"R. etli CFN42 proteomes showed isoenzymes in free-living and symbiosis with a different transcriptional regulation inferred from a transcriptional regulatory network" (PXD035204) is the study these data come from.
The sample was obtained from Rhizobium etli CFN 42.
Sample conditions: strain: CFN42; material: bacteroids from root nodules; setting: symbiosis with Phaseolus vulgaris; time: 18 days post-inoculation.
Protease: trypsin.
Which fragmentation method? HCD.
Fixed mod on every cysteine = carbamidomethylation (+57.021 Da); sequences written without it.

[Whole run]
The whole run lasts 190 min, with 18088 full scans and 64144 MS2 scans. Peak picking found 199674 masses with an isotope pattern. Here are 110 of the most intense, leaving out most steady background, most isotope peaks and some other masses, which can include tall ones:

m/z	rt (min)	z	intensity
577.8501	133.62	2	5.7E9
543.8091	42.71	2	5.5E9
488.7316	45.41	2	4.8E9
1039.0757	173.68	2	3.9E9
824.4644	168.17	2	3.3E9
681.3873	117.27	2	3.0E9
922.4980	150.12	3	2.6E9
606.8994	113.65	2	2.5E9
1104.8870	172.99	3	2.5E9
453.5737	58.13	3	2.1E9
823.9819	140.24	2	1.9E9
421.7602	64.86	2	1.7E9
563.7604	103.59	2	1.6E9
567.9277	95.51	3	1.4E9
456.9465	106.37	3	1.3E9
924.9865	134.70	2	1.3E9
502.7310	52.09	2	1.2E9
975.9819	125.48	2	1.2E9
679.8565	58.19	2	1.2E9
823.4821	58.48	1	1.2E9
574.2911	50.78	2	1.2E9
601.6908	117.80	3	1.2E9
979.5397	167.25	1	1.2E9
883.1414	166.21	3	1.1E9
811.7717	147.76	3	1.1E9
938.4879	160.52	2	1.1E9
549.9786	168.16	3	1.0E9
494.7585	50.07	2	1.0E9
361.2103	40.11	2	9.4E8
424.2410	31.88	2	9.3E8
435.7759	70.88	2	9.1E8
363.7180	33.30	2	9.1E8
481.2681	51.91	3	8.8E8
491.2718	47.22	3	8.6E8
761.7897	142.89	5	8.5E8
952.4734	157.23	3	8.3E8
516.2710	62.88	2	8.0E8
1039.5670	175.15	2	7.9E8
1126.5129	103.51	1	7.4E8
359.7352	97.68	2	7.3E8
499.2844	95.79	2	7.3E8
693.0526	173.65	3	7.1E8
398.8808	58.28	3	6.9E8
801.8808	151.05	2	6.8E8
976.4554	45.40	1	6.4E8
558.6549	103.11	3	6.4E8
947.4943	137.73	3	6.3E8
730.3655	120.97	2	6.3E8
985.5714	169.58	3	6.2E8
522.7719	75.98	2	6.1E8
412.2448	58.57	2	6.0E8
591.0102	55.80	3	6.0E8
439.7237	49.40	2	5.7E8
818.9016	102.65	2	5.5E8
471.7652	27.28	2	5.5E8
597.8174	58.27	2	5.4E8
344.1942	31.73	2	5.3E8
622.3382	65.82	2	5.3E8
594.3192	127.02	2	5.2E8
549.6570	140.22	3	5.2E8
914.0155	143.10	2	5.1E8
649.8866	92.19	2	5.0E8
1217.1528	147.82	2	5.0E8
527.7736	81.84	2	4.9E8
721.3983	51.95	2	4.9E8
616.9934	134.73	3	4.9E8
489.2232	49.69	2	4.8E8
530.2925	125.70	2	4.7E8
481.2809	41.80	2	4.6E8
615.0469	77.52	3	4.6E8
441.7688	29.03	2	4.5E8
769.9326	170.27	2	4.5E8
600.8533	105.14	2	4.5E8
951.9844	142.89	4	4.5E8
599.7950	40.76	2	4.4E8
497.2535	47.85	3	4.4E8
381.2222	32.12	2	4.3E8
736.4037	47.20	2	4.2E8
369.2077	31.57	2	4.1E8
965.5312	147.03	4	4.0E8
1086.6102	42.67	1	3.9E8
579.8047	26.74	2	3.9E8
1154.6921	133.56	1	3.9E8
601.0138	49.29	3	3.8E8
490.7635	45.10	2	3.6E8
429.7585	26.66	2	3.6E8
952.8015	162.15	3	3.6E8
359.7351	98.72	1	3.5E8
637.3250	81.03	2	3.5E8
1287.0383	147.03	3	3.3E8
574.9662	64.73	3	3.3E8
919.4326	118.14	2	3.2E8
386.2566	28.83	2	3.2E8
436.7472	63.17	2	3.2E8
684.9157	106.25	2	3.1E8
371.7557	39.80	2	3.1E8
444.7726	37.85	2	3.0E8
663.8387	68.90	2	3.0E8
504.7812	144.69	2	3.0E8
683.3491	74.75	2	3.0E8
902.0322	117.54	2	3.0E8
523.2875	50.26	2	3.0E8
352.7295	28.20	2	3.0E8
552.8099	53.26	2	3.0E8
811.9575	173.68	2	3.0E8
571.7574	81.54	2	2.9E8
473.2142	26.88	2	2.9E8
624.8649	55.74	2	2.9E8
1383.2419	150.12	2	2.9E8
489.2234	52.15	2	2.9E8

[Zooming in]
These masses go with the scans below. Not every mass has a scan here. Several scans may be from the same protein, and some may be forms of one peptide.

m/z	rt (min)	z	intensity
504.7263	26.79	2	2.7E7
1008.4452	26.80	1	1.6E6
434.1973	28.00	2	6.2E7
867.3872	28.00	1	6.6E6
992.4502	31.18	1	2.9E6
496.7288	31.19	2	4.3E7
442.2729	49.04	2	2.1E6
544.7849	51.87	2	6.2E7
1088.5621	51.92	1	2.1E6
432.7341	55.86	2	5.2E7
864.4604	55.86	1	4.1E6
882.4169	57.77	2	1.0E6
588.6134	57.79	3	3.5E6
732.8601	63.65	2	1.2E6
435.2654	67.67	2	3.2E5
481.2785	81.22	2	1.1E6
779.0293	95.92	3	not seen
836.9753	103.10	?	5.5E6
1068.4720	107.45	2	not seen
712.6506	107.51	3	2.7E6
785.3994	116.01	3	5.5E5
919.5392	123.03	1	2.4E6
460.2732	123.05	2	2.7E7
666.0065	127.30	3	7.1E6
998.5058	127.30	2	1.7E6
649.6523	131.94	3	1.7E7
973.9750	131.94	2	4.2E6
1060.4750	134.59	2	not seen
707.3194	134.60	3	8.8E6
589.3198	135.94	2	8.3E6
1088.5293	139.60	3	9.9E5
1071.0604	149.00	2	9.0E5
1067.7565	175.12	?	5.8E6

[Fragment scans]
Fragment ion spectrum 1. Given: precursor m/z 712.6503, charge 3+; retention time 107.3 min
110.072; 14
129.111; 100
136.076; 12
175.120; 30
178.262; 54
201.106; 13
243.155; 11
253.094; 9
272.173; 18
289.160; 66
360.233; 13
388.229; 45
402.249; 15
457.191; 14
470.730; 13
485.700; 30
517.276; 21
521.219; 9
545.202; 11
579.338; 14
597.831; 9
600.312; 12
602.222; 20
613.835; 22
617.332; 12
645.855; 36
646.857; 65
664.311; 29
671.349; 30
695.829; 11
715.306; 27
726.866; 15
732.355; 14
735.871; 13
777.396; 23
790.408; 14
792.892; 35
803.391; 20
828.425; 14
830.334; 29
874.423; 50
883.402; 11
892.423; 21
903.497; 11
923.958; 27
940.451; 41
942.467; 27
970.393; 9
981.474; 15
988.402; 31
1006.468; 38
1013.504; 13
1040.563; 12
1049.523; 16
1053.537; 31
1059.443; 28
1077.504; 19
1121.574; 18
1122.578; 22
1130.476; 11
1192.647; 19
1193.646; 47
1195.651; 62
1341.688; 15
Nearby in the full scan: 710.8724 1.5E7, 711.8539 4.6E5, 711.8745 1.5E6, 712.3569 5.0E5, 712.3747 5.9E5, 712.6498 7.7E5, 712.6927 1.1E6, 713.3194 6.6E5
Ion assignments: 1006.47 -> y8, 988.40 -> b9, 175.12 -> y1, 485.70 -> b9-H2O(2+), 830.33 -> b7, 664.31 -> y5, 1059.44 -> b10, 942.47 -> y8-CH4SO, 715.31 -> b6, 777.40 -> y6, 892.42 -> y7, 517.28 -> y4, 602.22 -> b5, 1077.50 -> y9, 402.25 -> y3, 828.43 -> y7-CH4SO, 457.19 -> b8-H2O(2+), 110.07 -> immonium H, 1013.50 -> y9-CH4SO, 600.31 -> y5-CH4SO, 136.08 -> immonium Y, 1130.48 -> b11, 545.20 -> b4, 970.39 -> b9-H2O, 253.09 -> b2, 521.22 -> b10-H2O(2+)
Ranked matches:
  HDYEGLDTGAANDLM(ox)DNLR: 0.99
Source protein: phosphoglucomutase (alpha-D-glucose-1,6-bisphosphate-dependent) (pgm, Q2K484)

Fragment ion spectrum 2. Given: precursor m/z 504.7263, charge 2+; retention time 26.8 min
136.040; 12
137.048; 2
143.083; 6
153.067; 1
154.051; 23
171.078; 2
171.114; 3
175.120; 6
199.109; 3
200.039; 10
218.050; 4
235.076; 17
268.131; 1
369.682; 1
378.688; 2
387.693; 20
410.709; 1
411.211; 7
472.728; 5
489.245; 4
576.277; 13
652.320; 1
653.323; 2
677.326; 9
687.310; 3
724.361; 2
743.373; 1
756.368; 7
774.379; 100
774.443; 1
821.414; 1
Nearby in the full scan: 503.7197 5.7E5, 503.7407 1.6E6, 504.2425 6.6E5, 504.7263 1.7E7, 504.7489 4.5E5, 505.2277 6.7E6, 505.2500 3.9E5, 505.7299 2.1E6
Ion assignments: 774.38 -> y8, 387.69 -> y8(2+), 235.08 -> b2, 576.28 -> y6, 677.33 -> y7, 756.37 -> y8-H2O, 175.12 -> y1, 143.08 -> int(AA), 472.73 -> precursor-CH4SO(2+), 489.25 -> y5, 199.11 -> int(PT), 171.11 -> int(PT-CO), 171.08 -> b2-CH4SO, 378.69 -> y8-H2O(2+), 268.13 -> b3-CH4SO
Ranked matches:
  SM(ox)PTSGAADR: 0.99
Source protein: phosphoglucomutase (alpha-D-glucose-1,6-bisphosphate-dependent) (pgm, Q2K484)

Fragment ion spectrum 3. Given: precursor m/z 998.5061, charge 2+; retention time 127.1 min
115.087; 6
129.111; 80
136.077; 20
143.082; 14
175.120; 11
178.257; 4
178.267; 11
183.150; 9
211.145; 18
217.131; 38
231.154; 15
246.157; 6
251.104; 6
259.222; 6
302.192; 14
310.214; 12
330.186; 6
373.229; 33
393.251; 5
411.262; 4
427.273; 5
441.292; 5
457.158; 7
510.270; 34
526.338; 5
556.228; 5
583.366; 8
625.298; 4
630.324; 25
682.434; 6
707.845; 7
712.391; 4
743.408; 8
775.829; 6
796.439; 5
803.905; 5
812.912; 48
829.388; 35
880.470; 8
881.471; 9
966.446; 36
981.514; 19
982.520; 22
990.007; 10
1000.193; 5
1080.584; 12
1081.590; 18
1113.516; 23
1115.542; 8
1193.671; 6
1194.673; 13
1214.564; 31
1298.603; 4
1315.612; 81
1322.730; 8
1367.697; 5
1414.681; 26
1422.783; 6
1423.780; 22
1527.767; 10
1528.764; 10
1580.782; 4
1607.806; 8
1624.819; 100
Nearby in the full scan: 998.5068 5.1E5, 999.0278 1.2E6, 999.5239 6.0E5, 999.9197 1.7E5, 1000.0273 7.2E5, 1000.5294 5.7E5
Ion assignments: 630.32 -> y6, 982.52 -> y9 M+1, 981.51 -> y9, 1080.58 -> y10, 175.12 -> y1, 743.41 -> y7, 880.47 -> y8, 457.16 -> b4-H2O, 246.16 -> y2, 1193.67 -> y11, 1422.78 -> y13, 556.23 -> b5-H2O
Ranked matches:
  EDETVTQLVTHLPTGEAR: 0.90
Source protein: Acetyltransferase protein (pssR, Q2K5A8)

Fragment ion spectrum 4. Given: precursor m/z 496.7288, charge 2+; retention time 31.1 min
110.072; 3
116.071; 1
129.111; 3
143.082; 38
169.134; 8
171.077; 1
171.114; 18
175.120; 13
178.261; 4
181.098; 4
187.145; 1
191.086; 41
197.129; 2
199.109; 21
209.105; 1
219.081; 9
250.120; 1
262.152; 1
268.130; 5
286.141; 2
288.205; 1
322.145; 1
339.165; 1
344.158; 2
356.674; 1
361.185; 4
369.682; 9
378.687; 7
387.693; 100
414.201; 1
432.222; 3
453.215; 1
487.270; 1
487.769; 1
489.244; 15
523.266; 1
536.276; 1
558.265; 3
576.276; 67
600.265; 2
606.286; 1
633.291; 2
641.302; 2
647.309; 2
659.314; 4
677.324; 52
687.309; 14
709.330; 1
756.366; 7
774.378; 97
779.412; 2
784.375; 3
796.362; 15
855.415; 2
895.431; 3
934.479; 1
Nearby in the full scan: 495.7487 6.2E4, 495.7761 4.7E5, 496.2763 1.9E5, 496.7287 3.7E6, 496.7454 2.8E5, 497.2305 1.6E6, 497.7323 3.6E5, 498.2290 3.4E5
Against scan 2, this peptide measures about 16.00 Da lighter. The peaks in common include that scan's y1, y5, y6, y7, y8 and y8(2+). Shifted by that mass: scan 2's b2 to 219.08.
Ion assignments: 387.69 -> y8(2+), 774.38 -> y8, 576.28 -> y6, 677.32 -> y7, 191.09 -> a2, 143.08 -> int(AA), 199.11 -> int(PT), 171.11 -> int(PT-CO), 489.24 -> y5, 175.12 -> y1, 219.08 -> b2, 756.37 -> y8-H2O, 378.69 -> y8-H2O(2+), 268.13 -> int(PTS-H2O), 361.19 -> y3, 181.10 -> int(PT-H2O), 659.31 -> y7-H2O, 558.27 -> y6-H2O, 432.22 -> y4, 286.14 -> int(PTS), 344.16 -> y3-NH3, 414.20 -> int(PTSGA), 453.22 -> y9(2+), 339.17 -> y7(2+)
Ranked matches:
  SMPTSGAADR: 0.99
Source protein: phosphoglucomutase (alpha-D-glucose-1,6-bisphosphate-dependent) (pgm, Q2K484)

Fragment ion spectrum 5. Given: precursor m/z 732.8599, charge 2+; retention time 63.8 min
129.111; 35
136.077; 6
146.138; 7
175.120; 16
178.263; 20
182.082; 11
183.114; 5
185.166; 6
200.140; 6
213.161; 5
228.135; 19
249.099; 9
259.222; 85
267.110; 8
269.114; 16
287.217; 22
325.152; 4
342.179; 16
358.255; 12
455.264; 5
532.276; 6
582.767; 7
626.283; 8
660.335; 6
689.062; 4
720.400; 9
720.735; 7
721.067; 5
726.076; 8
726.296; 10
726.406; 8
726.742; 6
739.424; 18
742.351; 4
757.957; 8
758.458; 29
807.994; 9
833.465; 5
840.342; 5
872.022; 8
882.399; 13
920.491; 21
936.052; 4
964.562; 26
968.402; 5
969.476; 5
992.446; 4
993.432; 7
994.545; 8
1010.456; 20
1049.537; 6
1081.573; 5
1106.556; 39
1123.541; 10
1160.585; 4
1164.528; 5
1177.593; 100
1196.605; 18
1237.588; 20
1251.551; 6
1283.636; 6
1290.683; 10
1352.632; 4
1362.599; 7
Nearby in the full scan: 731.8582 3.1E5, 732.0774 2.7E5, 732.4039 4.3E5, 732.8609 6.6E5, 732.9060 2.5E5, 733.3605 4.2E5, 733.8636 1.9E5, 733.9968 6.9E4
Ion assignments: 1010.46 -> y9, 1237.59 -> y11, 228.14 -> b2, 1196.61 -> b11, 739.42 -> b6, 269.11 -> y2, 342.18 -> b3, 882.40 -> y8, 182.08 -> y1, 726.30 -> y7, 1123.54 -> y10, 994.55 -> b9, 993.43 -> y9-NH3, 136.08 -> immonium Y, 1283.64 -> b12, 200.14 -> a2, 1081.57 -> b10, 455.26 -> b4, 325.15 -> b3-NH3, 992.45 -> y9-H2O
Ranked matches:
  LNNLQRPSASDSY: 0.99
Source protein: Probable multidrug ABC transporter, ATP binding protein (RHE_CH00171, Q2KDU0)

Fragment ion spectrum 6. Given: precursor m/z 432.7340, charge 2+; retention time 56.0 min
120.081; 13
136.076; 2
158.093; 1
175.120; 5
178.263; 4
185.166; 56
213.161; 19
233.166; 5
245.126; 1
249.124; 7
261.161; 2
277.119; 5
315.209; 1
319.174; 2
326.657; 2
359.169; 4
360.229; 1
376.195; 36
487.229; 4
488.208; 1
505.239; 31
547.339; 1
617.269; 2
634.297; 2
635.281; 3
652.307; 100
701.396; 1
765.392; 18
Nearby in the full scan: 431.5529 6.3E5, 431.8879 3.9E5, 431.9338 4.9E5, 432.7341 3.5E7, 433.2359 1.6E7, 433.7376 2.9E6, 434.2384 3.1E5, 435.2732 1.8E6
Ion assignments: 652.31 -> y6, 185.17 -> a2, 376.20 -> y4, 505.24 -> y5, 213.16 -> b2, 765.39 -> y7, 120.08 -> immonium F, 249.12 -> int(FE-CO), 175.12 -> y1, 277.12 -> int(FE), 233.17 -> int(LF-CO), 487.23 -> y5-H2O, 359.17 -> y4-NH3, 635.28 -> y6-NH3, 326.66 -> y6(2+), 634.30 -> y6-H2O, 261.16 -> int(LF), 319.17 -> y3, 158.09 -> y1-NH3, 245.13 -> y2-NH3, 360.23 -> b3, 488.21 -> y5-NH3
Ranked matches:
  VLFEGGSR: 0.99
Source protein: phosphoglucomutase (alpha-D-glucose-1,6-bisphosphate-dependent) (pgm, Q2K484)

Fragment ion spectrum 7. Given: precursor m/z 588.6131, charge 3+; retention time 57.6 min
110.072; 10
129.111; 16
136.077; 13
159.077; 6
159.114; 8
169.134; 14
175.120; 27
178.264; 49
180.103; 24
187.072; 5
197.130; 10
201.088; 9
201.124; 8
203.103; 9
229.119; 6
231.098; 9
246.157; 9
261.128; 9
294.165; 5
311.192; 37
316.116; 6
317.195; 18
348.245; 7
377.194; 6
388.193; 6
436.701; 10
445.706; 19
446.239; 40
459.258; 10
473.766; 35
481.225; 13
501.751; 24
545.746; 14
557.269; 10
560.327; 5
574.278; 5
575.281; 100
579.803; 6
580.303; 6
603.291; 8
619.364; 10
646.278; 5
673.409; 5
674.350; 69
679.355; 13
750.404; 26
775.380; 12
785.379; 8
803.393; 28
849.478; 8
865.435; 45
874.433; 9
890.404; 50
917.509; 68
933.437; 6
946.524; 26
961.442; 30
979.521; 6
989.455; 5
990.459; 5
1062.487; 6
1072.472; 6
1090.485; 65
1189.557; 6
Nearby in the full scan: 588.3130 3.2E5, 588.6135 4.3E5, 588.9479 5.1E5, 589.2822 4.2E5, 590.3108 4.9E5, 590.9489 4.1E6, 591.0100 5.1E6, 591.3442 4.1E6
Ion assignments: 575.28 -> y5, 674.35 -> y6, 1090.49 -> b10, 890.40 -> b8, 446.24 -> y4, 961.44 -> b9, 803.39 -> y7, 175.12 -> y1, 445.71 -> b8(2+), 317.20 -> y3, 545.75 -> b10(2+), 136.08 -> immonium Y, 481.23 -> b9(2+), 775.38 -> b7, 557.27 -> y5-H2O, 436.70 -> b8-H2O(2+), 246.16 -> y2, 201.09 -> int(EA), 874.43 -> y8, 603.29 -> b5, 201.12 -> int(EV-CO), 785.38 -> y7-H2O, 377.19 -> b3, 229.12 -> int(EV), 1072.47 -> b10-H2O, 1189.56 -> b11, 388.19 -> b7(2+), 1062.49 -> a10, 159.08 -> int(DA-CO), 316.12 -> int(DAE), 990.46 -> y9 M+1, 187.07 -> int(DA), 989.46 -> y9
Ranked matches:
  YGRPEATDAEVEEAAR: 0.99
Source protein: Probable multidrug ABC transporter, ATP binding protein (RHE_CH00171, Q2KDU0)

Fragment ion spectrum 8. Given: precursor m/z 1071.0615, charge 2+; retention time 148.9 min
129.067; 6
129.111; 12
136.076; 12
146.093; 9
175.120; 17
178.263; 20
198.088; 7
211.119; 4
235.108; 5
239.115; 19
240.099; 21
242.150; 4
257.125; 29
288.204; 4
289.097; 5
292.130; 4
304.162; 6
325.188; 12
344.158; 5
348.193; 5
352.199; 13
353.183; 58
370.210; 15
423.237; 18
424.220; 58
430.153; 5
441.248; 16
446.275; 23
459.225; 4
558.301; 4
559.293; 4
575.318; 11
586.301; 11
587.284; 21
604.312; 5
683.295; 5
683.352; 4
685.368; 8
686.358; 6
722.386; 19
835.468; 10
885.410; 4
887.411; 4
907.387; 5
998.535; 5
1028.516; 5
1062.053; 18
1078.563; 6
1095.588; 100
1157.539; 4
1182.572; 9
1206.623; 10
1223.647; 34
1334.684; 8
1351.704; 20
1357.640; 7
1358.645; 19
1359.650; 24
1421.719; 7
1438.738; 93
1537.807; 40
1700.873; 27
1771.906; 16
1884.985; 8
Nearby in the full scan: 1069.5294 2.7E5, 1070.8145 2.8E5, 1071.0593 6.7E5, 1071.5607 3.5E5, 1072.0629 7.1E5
Ion assignments: 1095.59 -> y9, 1438.74 -> y12, 353.18 -> b3-NH3, 424.22 -> b4-NH3, 1537.81 -> y13, 1223.65 -> y10, 257.13 -> b2, 1700.87 -> y14, 446.28 -> y4, 587.28 -> b5-NH3, 240.10 -> b2-NH3, 1351.70 -> y11, 239.12 -> b2-H2O, 722.39 -> y6, 423.24 -> b4-H2O, 1062.05 -> precursor-H2O(2+), 175.12 -> y1, 1771.91 -> y15, 441.25 -> b4, 370.21 -> b3, 352.20 -> b3-H2O, 136.08 -> immonium Y, 586.30 -> b5-H2O, 575.32 -> y5, 1206.62 -> y10-NH3, 835.47 -> y7, 1884.99 -> y16, 1334.68 -> y11-NH3, 685.37 -> b6-H2O, 1421.72 -> y12-NH3, 686.36 -> b6-NH3, 1078.56 -> y9-NH3, 998.54 -> y8, 1028.52 -> b9-H2O, 604.31 -> b5, 235.11 -> int(AY), 344.16 -> int(SQQ), 348.19 -> int(LAY), 242.15 -> int(QL), 288.20 -> y2
Ranked matches:
  QQLAYVSQQPYLFEGTIR: 0.99
Source protein: Probable multidrug ABC transporter, ATP binding protein (RHE_CH00171, Q2KDU0)

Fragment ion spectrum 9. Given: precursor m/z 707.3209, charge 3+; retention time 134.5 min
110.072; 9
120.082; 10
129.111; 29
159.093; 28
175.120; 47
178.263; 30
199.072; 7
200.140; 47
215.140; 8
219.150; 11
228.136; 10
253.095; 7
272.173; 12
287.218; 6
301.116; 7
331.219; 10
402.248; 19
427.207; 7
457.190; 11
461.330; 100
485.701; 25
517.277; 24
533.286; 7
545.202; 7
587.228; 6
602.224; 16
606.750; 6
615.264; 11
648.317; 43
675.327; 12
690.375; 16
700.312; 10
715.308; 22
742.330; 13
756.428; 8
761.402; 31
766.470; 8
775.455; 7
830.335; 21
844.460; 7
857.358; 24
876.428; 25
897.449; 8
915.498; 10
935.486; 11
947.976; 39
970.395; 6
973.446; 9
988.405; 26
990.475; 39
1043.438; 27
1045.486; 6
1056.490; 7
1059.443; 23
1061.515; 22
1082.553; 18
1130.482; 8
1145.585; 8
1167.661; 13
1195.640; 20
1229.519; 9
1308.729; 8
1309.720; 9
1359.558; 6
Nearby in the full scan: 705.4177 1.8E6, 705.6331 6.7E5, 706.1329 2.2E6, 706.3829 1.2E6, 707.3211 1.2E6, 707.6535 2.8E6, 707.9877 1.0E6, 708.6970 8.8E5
Compared with scan 1, this peptide measures about 15.99 Da lighter. Shared peaks include that scan's b6, b7, b9, b10, b11, y1, y3 and y4. Moved by the same mass: scan 1's y5 to 648.32, y6 to 761.40, y7 to 876.43, y8 to 990.48, y9 to 1061.52.
Ion assignments: 200.14 -> int(NL-CO), 175.12 -> y1, 648.32 -> y5, 990.48 -> y8, 761.40 -> y6, 988.41 -> b9, 876.43 -> y7, 485.70 -> b9-H2O(2+), 517.28 -> y4, 1059.44 -> b10, 1061.52 -> y9, 715.31 -> b6, 830.34 -> b7, 402.25 -> y3, 602.22 -> b5, 457.19 -> b8-H2O(2+), 228.14 -> int(NL), 110.07 -> immonium H, 973.45 -> y8-NH3, 1130.48 -> b11, 545.20 -> b4, 253.10 -> b2, 301.12 -> int(AND), 1359.56 -> b13, 970.40 -> b9-H2O
Ranked matches:
  HDYEGLDTGAANDLMDNLR: 0.99
Source protein: phosphoglucomutase (alpha-D-glucose-1,6-bisphosphate-dependent) (pgm, Q2K484)

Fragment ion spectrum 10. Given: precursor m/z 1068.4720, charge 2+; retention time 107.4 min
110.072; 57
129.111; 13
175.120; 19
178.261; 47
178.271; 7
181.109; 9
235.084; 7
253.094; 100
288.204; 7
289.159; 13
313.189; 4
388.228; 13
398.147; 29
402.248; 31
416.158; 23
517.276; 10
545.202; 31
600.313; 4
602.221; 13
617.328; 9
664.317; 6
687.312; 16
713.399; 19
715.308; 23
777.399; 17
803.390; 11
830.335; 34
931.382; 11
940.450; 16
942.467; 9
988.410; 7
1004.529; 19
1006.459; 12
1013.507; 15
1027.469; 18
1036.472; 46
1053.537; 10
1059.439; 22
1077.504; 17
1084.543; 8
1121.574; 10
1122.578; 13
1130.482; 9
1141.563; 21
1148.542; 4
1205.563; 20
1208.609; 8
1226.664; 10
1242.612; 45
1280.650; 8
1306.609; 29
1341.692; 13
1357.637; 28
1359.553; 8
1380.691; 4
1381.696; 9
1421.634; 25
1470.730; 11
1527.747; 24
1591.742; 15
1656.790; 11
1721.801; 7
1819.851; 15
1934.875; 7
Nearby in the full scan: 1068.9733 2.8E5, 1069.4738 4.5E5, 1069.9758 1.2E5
The same neutral mass as scan 1, in a different charge state and at about the same time. The peaks in common include scan 1's b11, y1, y3, y4, y5, y6, y8 and y9.
Ion assignments: 253.09 -> b2, 110.07 -> immonium H, 1036.47 -> precursor-CH4SO(2+), 1242.61 -> y12-CH4SO, 830.34 -> b7, 545.20 -> b4, 402.25 -> y3, 398.15 -> b3-H2O, 1306.61 -> y12, 1357.64 -> y13-CH4SO, 1421.63 -> y13, 1527.75 -> y15-CH4SO, 715.31 -> b6, 416.16 -> b3, 1059.44 -> b10, 1141.56 -> y11-CH4SO, 1205.56 -> y11, 713.40 -> y6-CH4SO, 175.12 -> y1, 777.40 -> y6, 1077.50 -> y9, 687.31 -> a6, 1013.51 -> y9-CH4SO, 1819.85 -> y17-CH4SO, 1591.74 -> y15, 602.22 -> b5, 1006.46 -> y8, 1656.79 -> y16-CH4SO, 931.38 -> b8, 1470.73 -> y14-CH4SO, 517.28 -> y4, 942.47 -> y8-CH4SO, 1130.48 -> b11, 1359.55 -> b13, 1084.54 -> y10-CH4SO, 988.41 -> b9, 235.08 -> b2-H2O, 288.20 -> y2, 1934.88 -> y18-CH4SO, 664.32 -> y5, 600.31 -> y5-CH4SO, 1148.54 -> y10
Ranked matches:
  HDYEGLDTGAANDLM(ox)DNLR: 0.99
Source protein: phosphoglucomutase (alpha-D-glucose-1,6-bisphosphate-dependent) (pgm, Q2K484)

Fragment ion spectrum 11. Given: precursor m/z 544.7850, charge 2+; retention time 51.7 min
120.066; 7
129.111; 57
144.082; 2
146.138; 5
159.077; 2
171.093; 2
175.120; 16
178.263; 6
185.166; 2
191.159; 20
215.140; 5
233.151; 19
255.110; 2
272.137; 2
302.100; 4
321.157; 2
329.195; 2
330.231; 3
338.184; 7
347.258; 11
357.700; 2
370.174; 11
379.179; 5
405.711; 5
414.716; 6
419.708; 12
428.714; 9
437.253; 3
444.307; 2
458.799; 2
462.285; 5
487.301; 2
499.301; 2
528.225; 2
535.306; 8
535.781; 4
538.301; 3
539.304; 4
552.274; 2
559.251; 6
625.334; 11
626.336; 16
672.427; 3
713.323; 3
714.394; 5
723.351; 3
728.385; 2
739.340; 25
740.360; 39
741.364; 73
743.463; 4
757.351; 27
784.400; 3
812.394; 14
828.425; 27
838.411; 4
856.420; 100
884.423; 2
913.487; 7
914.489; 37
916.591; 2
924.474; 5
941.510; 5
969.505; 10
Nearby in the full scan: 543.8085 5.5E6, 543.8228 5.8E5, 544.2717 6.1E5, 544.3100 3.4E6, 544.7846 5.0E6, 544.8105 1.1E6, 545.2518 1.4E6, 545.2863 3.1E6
Ion assignments: 856.42 -> b8, 757.35 -> b7, 828.43 -> a8, 739.34 -> b7-H2O, 233.15 -> y2, 419.71 -> b8-H2O(2+), 370.17 -> b7-H2O(2+), 969.51 -> b9, 428.71 -> b8(2+), 120.07 -> y1, 559.25 -> b5, 215.14 -> y2-H2O, 941.51 -> a9, 379.18 -> b7(2+), 838.41 -> b8-H2O, 535.78 -> precursor-H2O(2+), 159.08 -> b2
Ranked matches:
  TGRDEPTVIT: 0.99
Source protein: phosphoglucomutase (alpha-D-glucose-1,6-bisphosphate-dependent) (pgm, Q2K484)

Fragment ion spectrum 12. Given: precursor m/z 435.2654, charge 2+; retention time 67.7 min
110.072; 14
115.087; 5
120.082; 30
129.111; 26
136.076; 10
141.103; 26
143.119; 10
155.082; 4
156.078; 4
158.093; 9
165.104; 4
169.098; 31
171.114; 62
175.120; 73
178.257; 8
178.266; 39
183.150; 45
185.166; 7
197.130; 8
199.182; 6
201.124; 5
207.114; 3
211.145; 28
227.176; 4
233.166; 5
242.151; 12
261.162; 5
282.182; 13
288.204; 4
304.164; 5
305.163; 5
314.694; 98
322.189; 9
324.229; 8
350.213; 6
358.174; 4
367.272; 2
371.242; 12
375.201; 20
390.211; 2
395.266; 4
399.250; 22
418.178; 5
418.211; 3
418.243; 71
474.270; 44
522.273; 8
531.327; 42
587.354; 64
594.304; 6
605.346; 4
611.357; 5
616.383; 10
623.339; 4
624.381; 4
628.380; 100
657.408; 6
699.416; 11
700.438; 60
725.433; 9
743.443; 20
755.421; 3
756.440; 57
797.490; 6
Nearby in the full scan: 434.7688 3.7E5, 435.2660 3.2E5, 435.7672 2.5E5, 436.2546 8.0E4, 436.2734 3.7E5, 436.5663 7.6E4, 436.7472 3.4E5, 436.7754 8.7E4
Ion assignments: 628.38 -> y6, 314.69 -> y6(2+), 175.12 -> y1, 418.24 -> y4, 171.11 -> b2, 756.44 -> y8, 183.15 -> int(PL-CO), 531.33 -> y5, 169.10 -> int(AP), 211.15 -> int(PL), 141.10 -> int(AP-CO), 282.18 -> int(APL), 242.15 -> b3, 699.42 -> y7, 143.12 -> a2, 158.09 -> y1-NH3, 350.21 -> y7(2+), 611.36 -> y6-NH3
Ranked matches:
  LGAPLGSVR: 0.99
Source protein: phosphoglucomutase (alpha-D-glucose-1,6-bisphosphate-dependent) (pgm, Q2K484)

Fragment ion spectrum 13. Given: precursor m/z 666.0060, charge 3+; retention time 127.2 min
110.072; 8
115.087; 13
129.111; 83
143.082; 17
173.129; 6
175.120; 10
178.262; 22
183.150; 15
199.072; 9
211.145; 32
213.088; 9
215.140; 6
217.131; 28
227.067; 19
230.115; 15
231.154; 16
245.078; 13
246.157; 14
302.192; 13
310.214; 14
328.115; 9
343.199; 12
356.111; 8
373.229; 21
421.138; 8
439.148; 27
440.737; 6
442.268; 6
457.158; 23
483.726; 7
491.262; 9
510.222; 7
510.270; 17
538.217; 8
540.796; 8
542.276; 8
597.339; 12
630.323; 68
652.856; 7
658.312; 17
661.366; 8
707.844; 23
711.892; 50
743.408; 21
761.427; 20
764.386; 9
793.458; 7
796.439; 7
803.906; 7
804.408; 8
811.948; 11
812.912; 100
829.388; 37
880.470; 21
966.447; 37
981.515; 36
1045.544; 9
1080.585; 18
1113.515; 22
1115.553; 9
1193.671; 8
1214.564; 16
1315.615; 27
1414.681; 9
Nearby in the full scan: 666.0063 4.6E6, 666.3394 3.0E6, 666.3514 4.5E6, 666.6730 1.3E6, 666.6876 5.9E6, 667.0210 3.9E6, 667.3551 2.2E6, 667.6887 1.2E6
The same neutral mass as scan 3, at another charge and at about the same time. Recurring here: scan 3's y1, y2, y6, y7, y8, y9, y10 and y11.
Ion assignments: 630.32 -> y6, 711.89 -> y13(2+), 981.52 -> y9, 457.16 -> b4-H2O, 880.47 -> y8, 743.41 -> y7, 761.43 -> y14(2+), 227.07 -> b2-H2O, 1080.59 -> y10, 246.16 -> y2, 245.08 -> b2, 597.34 -> y11(2+), 343.20 -> int(TQL), 811.95 -> y15(2+), 175.12 -> y1, 491.26 -> y9(2+), 110.07 -> immonium H, 540.80 -> y10(2+), 356.11 -> b3-H2O, 661.37 -> y12(2+), 1193.67 -> y11, 652.86 -> y12-NH3(2+), 442.27 -> int(VTQL), 440.74 -> y8(2+)
Ranked matches:
  EDETVTQLVTHLPTGEAR: 0.99
Source protein: Acetyltransferase protein (pssR, Q2K5A8)

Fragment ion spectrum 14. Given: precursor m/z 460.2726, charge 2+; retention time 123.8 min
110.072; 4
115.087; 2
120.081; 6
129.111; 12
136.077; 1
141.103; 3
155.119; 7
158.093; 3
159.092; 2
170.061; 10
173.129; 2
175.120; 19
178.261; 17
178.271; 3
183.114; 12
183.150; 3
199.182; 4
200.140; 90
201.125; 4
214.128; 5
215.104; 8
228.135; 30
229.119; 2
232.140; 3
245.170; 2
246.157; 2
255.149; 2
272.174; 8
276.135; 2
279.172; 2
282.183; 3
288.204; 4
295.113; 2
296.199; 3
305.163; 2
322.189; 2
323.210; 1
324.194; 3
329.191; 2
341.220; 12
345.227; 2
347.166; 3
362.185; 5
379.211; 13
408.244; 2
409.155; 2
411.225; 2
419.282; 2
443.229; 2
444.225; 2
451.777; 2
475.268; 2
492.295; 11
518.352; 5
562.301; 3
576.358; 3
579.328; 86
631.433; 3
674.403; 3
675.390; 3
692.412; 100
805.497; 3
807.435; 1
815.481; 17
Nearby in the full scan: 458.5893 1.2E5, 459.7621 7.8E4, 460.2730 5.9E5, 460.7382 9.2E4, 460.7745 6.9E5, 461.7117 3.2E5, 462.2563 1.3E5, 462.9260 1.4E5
Ion assignments: 692.41 -> y6, 200.14 -> a2, 579.33 -> y5, 228.14 -> b2, 175.12 -> y1, 379.21 -> y3, 183.11 -> int(IS-H2O), 341.22 -> b3, 492.30 -> y4, 120.08 -> immonium F, 362.19 -> y3-NH3, 201.13 -> int(IS), 158.09 -> y1-NH3, 562.30 -> y5-NH3, 674.40 -> y6-H2O, 324.19 -> b3-NH3, 805.50 -> y7, 675.39 -> y6-NH3, 305.16 -> y2-NH3, 475.27 -> y4-NH3, 411.23 -> b4-NH3, 173.13 -> int(IS-CO), 322.19 -> y2, 323.21 -> b3-H2O
Ranked matches:
  NLISLGFR: 0.99
Source protein: phosphoglucomutase (alpha-D-glucose-1,6-bisphosphate-dependent) (pgm, Q2K484)

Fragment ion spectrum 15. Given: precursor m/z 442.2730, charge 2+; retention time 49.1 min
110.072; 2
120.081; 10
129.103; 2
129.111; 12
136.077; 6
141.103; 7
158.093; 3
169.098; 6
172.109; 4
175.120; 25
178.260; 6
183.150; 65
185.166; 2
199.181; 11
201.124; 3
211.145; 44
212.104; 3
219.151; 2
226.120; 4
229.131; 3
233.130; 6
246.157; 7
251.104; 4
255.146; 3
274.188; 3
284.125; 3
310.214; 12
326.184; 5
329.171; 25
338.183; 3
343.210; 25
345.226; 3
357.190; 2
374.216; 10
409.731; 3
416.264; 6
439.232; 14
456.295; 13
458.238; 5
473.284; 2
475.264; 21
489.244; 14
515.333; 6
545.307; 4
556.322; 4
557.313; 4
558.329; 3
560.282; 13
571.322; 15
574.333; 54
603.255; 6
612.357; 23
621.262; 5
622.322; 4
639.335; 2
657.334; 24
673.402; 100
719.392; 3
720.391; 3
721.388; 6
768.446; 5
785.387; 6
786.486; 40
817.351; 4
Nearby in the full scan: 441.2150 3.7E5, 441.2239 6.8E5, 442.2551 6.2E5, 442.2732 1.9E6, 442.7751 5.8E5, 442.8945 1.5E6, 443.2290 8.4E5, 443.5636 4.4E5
Ion assignments: 673.40 -> y6, 183.15 -> a2, 574.33 -> y5, 211.15 -> b2, 786.49 -> y7, 175.12 -> y1, 475.26 -> y4, 310.21 -> b3, 374.22 -> y3, 246.16 -> y2, 458.24 -> y4-NH3, 556.32 -> y5-H2O, 201.12 -> int(VT), 158.09 -> y1-NH3, 229.13 -> y2-NH3, 357.19 -> y3-NH3
Ranked matches:
  PLVVTQAR: 0.99
Source protein: Probable multidrug ABC transporter, ATP binding protein (RHE_CH00171, Q2KDU0)

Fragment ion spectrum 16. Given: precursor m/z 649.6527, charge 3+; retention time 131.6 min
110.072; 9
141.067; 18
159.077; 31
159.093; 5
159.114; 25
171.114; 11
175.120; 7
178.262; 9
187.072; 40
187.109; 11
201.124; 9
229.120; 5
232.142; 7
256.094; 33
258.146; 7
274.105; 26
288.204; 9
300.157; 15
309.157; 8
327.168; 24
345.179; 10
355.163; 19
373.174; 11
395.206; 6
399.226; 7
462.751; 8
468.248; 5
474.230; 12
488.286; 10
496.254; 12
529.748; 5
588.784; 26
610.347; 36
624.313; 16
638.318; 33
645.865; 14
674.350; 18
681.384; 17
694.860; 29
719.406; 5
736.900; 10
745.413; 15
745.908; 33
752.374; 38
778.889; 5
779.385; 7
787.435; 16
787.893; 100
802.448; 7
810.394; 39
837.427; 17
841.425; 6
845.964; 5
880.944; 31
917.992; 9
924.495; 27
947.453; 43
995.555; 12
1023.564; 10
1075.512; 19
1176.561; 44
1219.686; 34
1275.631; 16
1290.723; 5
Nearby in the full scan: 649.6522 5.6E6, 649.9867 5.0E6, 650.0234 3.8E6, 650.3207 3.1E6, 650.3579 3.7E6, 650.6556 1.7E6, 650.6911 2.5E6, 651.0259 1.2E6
Ion assignments: 787.89 -> y13(2+), 1176.56 -> y9, 947.45 -> y7, 187.07 -> b2, 810.39 -> y6, 752.37 -> y12(2+), 256.09 -> b3-H2O, 638.32 -> y10(2+), 880.94 -> y15(2+), 159.08 -> a2, 694.86 -> y11(2+), 588.78 -> y9(2+), 274.11 -> b3, 159.11 -> int(SV-CO), 355.16 -> b4-H2O, 1075.51 -> y8, 837.43 -> y14(2+), 1275.63 -> y10, 624.31 -> y5, 300.16 -> int(ADI), 474.23 -> y7(2+), 496.25 -> y4, 373.17 -> b4, 187.11 -> int(SV), 110.07 -> immonium H, 201.12 -> int(VT), 232.14 -> y2, 399.23 -> int(VADI), 779.39 -> y13-NH3(2+), 175.12 -> y1, 395.21 -> y3, 229.12 -> int(DI), 778.89 -> y13-H2O(2+), 529.75 -> y8-NH3(2+), 159.09 -> immonium W
Ranked matches:
  GESVADIVTQHWQTYGR: 0.99
Source protein: phosphoglucomutase (alpha-D-glucose-1,6-bisphosphate-dependent) (pgm, Q2K484)
Looks chimeric with: IGSSLEAAPVVHIADAELR [z=3] - 171.11 -> b2, 258.15 -> b3, 288.20 -> y2, 345.18 -> b4, 488.29 -> y4, 674.35 -> y6, 787.44 -> y7, 924.50 -> y8, 1023.56 -> y9, 1219.69 -> y11, 1290.72 -> y12

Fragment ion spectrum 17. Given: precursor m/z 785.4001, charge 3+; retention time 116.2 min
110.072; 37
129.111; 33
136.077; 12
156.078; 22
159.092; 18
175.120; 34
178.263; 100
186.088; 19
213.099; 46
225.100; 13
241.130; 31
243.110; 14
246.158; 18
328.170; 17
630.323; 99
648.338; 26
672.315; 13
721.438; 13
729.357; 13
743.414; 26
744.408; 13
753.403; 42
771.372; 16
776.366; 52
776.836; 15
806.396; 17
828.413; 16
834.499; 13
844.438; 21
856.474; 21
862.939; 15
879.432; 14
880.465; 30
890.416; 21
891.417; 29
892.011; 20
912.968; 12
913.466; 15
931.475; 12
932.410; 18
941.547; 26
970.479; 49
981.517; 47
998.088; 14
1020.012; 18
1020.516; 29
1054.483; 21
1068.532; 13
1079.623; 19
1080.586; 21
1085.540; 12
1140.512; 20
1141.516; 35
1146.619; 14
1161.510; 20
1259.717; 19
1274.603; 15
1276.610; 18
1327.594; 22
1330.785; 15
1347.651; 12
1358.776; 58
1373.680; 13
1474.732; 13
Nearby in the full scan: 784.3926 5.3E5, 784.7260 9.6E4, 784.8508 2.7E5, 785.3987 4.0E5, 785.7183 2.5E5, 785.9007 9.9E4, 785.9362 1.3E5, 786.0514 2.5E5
Compared with scan 3, the neutral mass is about 358.18 Da heavier. The peaks in common include that scan's y1, y2, y6, y7, y8, y9 and y10.
Ion assignments: 630.32 -> y6, 981.52 -> y9, 110.07 -> immonium H, 175.12 -> y1, 880.47 -> y8, 743.41 -> y7, 1080.59 -> y10, 932.41 -> b8, 246.16 -> y2, 806.40 -> b14(2+), 1274.60 -> b11, 862.94 -> b15(2+), 1373.68 -> b12, 729.36 -> b13-NH3(2+), 1474.73 -> b13
Ranked matches:
  MAREDETVTQLVTHLPTGEAR: 0.90
Source protein: Acetyltransferase protein (pssR, Q2K5A8)

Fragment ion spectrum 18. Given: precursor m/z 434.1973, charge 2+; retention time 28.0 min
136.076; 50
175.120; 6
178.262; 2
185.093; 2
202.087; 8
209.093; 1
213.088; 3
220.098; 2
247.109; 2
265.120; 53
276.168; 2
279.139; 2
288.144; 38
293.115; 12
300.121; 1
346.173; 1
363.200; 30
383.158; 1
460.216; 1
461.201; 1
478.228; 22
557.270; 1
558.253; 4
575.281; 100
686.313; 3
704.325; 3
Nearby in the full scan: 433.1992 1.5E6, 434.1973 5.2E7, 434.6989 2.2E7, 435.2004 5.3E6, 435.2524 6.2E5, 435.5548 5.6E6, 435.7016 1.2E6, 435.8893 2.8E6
Ion assignments: 575.28 -> y5, 265.12 -> a2, 136.08 -> immonium Y, 288.14 -> y5(2+), 363.20 -> y3, 478.23 -> y4, 293.12 -> b2, 175.12 -> y1, 558.25 -> y5-NH3, 686.31 -> y6-H2O, 704.33 -> y6, 213.09 -> int(PD), 185.09 -> int(PD-CO), 279.14 -> y5-H2O(2+), 276.17 -> y2, 557.27 -> y5-H2O, 300.12 -> int(PDS), 346.17 -> y3-NH3, 461.20 -> y4-NH3, 460.22 -> y4-H2O
Ranked matches:
  YEPDSTR: 0.99
Source protein: phosphoglucomutase (alpha-D-glucose-1,6-bisphosphate-dependent) (pgm, Q2K484)

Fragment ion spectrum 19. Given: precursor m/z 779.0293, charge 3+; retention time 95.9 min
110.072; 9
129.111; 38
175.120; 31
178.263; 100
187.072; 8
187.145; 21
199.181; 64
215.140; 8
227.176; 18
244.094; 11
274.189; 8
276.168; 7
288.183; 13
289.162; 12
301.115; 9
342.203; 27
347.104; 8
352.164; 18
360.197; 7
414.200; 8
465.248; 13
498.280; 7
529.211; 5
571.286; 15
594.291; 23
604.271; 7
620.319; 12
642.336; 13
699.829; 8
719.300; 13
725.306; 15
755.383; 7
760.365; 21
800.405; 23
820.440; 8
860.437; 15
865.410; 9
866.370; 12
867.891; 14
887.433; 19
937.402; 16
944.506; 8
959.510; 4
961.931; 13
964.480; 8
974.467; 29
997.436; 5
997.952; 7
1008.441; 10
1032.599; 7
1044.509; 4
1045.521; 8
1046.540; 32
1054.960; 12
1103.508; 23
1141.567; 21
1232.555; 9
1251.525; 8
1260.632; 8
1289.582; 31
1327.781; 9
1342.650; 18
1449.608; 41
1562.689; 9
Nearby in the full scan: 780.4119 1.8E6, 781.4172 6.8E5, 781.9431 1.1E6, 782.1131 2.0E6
Ion assignments: 199.18 -> a2, 1449.61 -> y14, 1289.58 -> y13, 175.12 -> y1, 974.47 -> y10, 342.20 -> b3, 800.41 -> y8, 187.15 -> int(TI-CO), 887.43 -> y9, 227.18 -> b2, 725.31 -> y14(2+), 867.89 -> y17(2+), 961.93 -> y19(2+), 642.34 -> y6, 1054.96 -> y21(2+), 244.09 -> int(DAG), 1562.69 -> y15, 1232.56 -> b12, 110.07 -> immonium H, 274.19 -> y2, 187.07 -> int(DA), 215.14 -> int(TI), 347.10 -> int(CGE), 755.38 -> b8-H2O, 498.28 -> y4, 997.44 -> y20(2+)
Ranked matches:
  LLDAGMATICGEESSGTGSSHVR: 0.99
Source protein: phosphoglucomutase (alpha-D-glucose-1,6-bisphosphate-dependent) (pgm, Q2K484)

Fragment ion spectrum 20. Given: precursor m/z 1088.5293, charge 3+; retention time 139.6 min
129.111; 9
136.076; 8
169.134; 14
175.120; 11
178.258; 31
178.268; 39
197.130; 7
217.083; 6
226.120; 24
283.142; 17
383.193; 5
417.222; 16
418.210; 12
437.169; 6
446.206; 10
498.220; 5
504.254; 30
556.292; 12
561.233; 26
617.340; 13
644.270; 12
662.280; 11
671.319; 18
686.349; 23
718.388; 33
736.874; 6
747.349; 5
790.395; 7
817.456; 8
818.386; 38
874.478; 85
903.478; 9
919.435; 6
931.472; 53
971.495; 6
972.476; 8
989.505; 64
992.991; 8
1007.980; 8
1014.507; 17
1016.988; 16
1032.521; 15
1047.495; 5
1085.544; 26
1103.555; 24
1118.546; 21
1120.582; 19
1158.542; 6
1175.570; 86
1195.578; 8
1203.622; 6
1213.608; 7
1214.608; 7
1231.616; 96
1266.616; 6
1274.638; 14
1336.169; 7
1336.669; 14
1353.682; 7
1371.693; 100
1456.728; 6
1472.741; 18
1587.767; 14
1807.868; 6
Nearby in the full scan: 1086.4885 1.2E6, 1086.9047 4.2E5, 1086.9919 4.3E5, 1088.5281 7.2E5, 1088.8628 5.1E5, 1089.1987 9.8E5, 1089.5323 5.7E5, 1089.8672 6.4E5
Ion assignments: 1371.69 -> y14, 1231.62 -> b11, 1175.57 -> y12, 874.48 -> y9, 989.51 -> y10, 931.47 -> b8, 818.39 -> b7, 718.39 -> y7, 504.25 -> y5, 561.23 -> int(PQGYD), 1085.54 -> b10-H2O, 226.12 -> int(QP), 1103.56 -> b10, 686.35 -> y14(2+), 1118.55 -> y11, 1472.74 -> y15, 671.32 -> b6, 1014.51 -> b9-H2O, 283.14 -> int(PQG), 1016.99 -> y20(2+), 417.22 -> y4, 1032.52 -> b9, 169.13 -> int(PV-CO), 1274.64 -> y13, 1587.77 -> y16, 617.34 -> y6, 556.29 -> b5, 175.12 -> y1, 662.28 -> int(PQGYDT), 446.21 -> int(PQGY), 903.48 -> a8, 1007.98 -> y20-H2O(2+), 817.46 -> y8, 972.48 -> y10-NH3, 136.08 -> immonium Y, 790.40 -> a7, 1353.68 -> y14-H2O, 197.13 -> int(PV), 1214.61 -> b11-H2O M+1, 1213.61 -> b11-H2O, 1807.87 -> y18, 1158.54 -> y12-NH3, 1456.73 -> b13, 971.50 -> y10-H2O, 437.17 -> int(GYDT), 217.08 -> int(DT), 1203.62 -> a11, 736.87 -> y15(2+), 498.22 -> int(PVGEN(deam)), 383.19 -> int(PVGE)
Ranked matches:
  LAYAHDFITAQPQGYDTPVGEN(deam)GVTLSGGQR: 0.99
Source protein: Probable multidrug ABC transporter, ATP binding protein (RHE_CH00171, Q2KDU0)

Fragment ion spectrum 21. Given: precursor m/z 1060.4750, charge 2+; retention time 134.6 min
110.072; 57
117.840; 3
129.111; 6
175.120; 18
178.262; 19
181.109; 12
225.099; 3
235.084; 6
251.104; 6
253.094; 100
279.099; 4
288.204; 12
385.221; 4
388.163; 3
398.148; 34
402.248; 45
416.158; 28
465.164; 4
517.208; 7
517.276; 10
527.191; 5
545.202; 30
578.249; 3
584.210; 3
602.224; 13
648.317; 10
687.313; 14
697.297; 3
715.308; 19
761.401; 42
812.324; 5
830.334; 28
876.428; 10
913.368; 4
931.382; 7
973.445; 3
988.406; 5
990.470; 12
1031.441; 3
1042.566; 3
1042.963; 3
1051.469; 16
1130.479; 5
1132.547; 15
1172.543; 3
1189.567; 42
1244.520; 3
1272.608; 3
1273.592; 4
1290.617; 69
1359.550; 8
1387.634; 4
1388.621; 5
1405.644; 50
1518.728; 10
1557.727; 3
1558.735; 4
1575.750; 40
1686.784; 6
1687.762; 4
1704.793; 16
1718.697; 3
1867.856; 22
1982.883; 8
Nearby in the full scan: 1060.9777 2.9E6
Same neutral mass as scan 9, at another charge and at about the same time. Shared peaks include scan 9's b13, y1, y3, y4, y5, y6, y7 and y8.
Ion assignments: 253.09 -> b2, 1290.62 -> y12, 110.07 -> immonium H, 1405.64 -> y13, 402.25 -> y3, 761.40 -> y6, 1189.57 -> y11, 1575.75 -> y15, 398.15 -> b3-H2O, 545.20 -> b4, 830.33 -> b7, 416.16 -> b3, 1867.86 -> y17, 715.31 -> b6, 175.12 -> y1, 1051.47 -> precursor-H2O(2+), 1704.79 -> y16, 1132.55 -> y10, 687.31 -> a6, 602.22 -> b5, 990.47 -> y8, 288.20 -> y2, 1518.73 -> y14, 517.28 -> y4, 876.43 -> y7, 648.32 -> y5, 1359.55 -> b13, 1982.88 -> y18, 517.21 -> a4, 931.38 -> b8, 235.08 -> b2-H2O, 251.10 -> int(DY-CO), 1686.78 -> y16-H2O, 1388.62 -> y13-NH3, 1130.48 -> b11, 812.32 -> b7-H2O, 527.19 -> b4-H2O, 988.41 -> b9, 1558.74 -> y15-NH3, 465.16 -> int(DYEG), 279.10 -> int(DY), 385.22 -> y3-NH3, 1387.63 -> y13-H2O, 1273.59 -> y12-NH3, 1687.76 -> y16-NH3, 913.37 -> b8-H2O, 584.21 -> b5-H2O, 225.10 -> a2, 697.30 -> b6-H2O, 1172.54 -> y11-NH3, 1272.61 -> y12-H2O, 1244.52 -> b12, 1718.70 -> b16, 388.16 -> a3, 1557.73 -> y15-H2O, 973.45 -> y8-NH3
Ranked matches:
  HDYEGLDTGAANDLMDNLR: 0.99
Source protein: phosphoglucomutase (alpha-D-glucose-1,6-bisphosphate-dependent) (pgm, Q2K484)

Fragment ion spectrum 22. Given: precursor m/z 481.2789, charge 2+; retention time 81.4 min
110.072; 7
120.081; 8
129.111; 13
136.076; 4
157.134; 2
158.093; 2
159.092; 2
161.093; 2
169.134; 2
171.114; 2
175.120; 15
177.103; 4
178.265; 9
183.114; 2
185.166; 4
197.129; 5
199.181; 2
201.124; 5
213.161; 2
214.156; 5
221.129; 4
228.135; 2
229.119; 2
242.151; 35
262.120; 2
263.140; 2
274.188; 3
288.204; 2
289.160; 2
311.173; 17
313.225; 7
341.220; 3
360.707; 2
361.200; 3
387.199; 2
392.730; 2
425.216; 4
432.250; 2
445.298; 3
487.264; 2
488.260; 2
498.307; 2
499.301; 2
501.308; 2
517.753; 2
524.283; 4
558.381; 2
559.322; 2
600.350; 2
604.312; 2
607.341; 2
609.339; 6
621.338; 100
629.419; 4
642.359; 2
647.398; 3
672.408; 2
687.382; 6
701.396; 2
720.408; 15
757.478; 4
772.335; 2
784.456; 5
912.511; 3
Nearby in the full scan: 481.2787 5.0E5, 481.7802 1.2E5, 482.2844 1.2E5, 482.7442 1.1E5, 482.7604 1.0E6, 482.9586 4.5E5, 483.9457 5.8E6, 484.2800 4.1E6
Ion assignments: no assignments
Ranked matches: not identified

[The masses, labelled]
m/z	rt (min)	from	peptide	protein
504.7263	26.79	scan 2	SM(ox)PTSGAADR	pgm
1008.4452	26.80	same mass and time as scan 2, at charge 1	SM(ox)PTSGAADR	pgm
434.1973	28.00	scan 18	YEPDSTR	pgm
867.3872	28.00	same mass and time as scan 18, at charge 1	YEPDSTR	pgm
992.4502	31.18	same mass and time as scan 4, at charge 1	SMPTSGAADR	pgm
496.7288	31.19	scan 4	SMPTSGAADR	pgm
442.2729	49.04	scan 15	PLVVTQAR	Probable multidrug ABC transporter, ATP binding protein (Q2KDU0)
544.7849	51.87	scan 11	TGRDEPTVIT	pgm
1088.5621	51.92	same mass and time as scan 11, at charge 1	TGRDEPTVIT	pgm
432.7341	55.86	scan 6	VLFEGGSR	pgm
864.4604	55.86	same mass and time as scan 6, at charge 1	VLFEGGSR	pgm
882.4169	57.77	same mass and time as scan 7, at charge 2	YGRPEATDAEVEEAAR	Probable multidrug ABC transporter, ATP binding protein (Q2KDU0)
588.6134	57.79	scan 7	YGRPEATDAEVEEAAR	Probable multidrug ABC transporter, ATP binding protein (Q2KDU0)
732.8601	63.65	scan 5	LNNLQRPSASDSY	Probable multidrug ABC transporter, ATP binding protein (Q2KDU0)
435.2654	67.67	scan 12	LGAPLGSVR	pgm
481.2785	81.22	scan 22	unlabelled	-
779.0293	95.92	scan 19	LLDAGMATICGEESSGTGSSHVR	pgm
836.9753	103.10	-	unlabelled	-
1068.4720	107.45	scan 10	HDYEGLDTGAANDLM(ox)DNLR	pgm
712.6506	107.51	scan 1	HDYEGLDTGAANDLM(ox)DNLR	pgm
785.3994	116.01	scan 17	MAREDETVTQLVTHLPTGEAR	pssR
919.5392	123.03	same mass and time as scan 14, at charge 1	NLISLGFR	pgm
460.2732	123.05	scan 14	NLISLGFR	pgm
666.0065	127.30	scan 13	EDETVTQLVTHLPTGEAR	pssR
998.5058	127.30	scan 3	EDETVTQLVTHLPTGEAR	pssR
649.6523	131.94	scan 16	GESVADIVTQHWQTYGR	pgm
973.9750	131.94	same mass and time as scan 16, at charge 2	GESVADIVTQHWQTYGR	pgm
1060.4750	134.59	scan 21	HDYEGLDTGAANDLMDNLR	pgm
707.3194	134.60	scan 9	HDYEGLDTGAANDLMDNLR	pgm
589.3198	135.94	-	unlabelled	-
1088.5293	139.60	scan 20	LAYAHDFITAQPQGYDTPVGEN(deam)GVTLSGGQR	Probable multidrug ABC transporter, ATP binding protein (Q2KDU0)
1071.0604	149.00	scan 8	QQLAYVSQQPYLFEGTIR	Probable multidrug ABC transporter, ATP binding protein (Q2KDU0)
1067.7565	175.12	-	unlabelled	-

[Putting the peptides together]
- Scans 1, 2, 4, 6, 9, 10, 11, 12, 14, 16, 18, 19 and 21: 9 peptides of phosphoglucomutase (alpha-D-glucose-1,6-bisphosphate-dependent) (pgm, Q2K484). These scans cover residues 200-207, 229-237, 321-330, 352-374, 393-409, 415-433, 473-480, 502-508 and 534-543 of its 543 residues.
- Scans 3, 13 and 17: 2 peptides of Acetyltransferase protein (pssR, Q2K5A8). These scans cover residues 149-169 of its 169 residues.
- Scans 5, 7, 8, 15 and 20: 5 peptides of Probable multidrug ABC transporter, ATP binding protein (RHE_CH00171, Q2KDU0). These scans cover residues 344-351, 425-442, 447-493 and 583-595 of its 595 residues.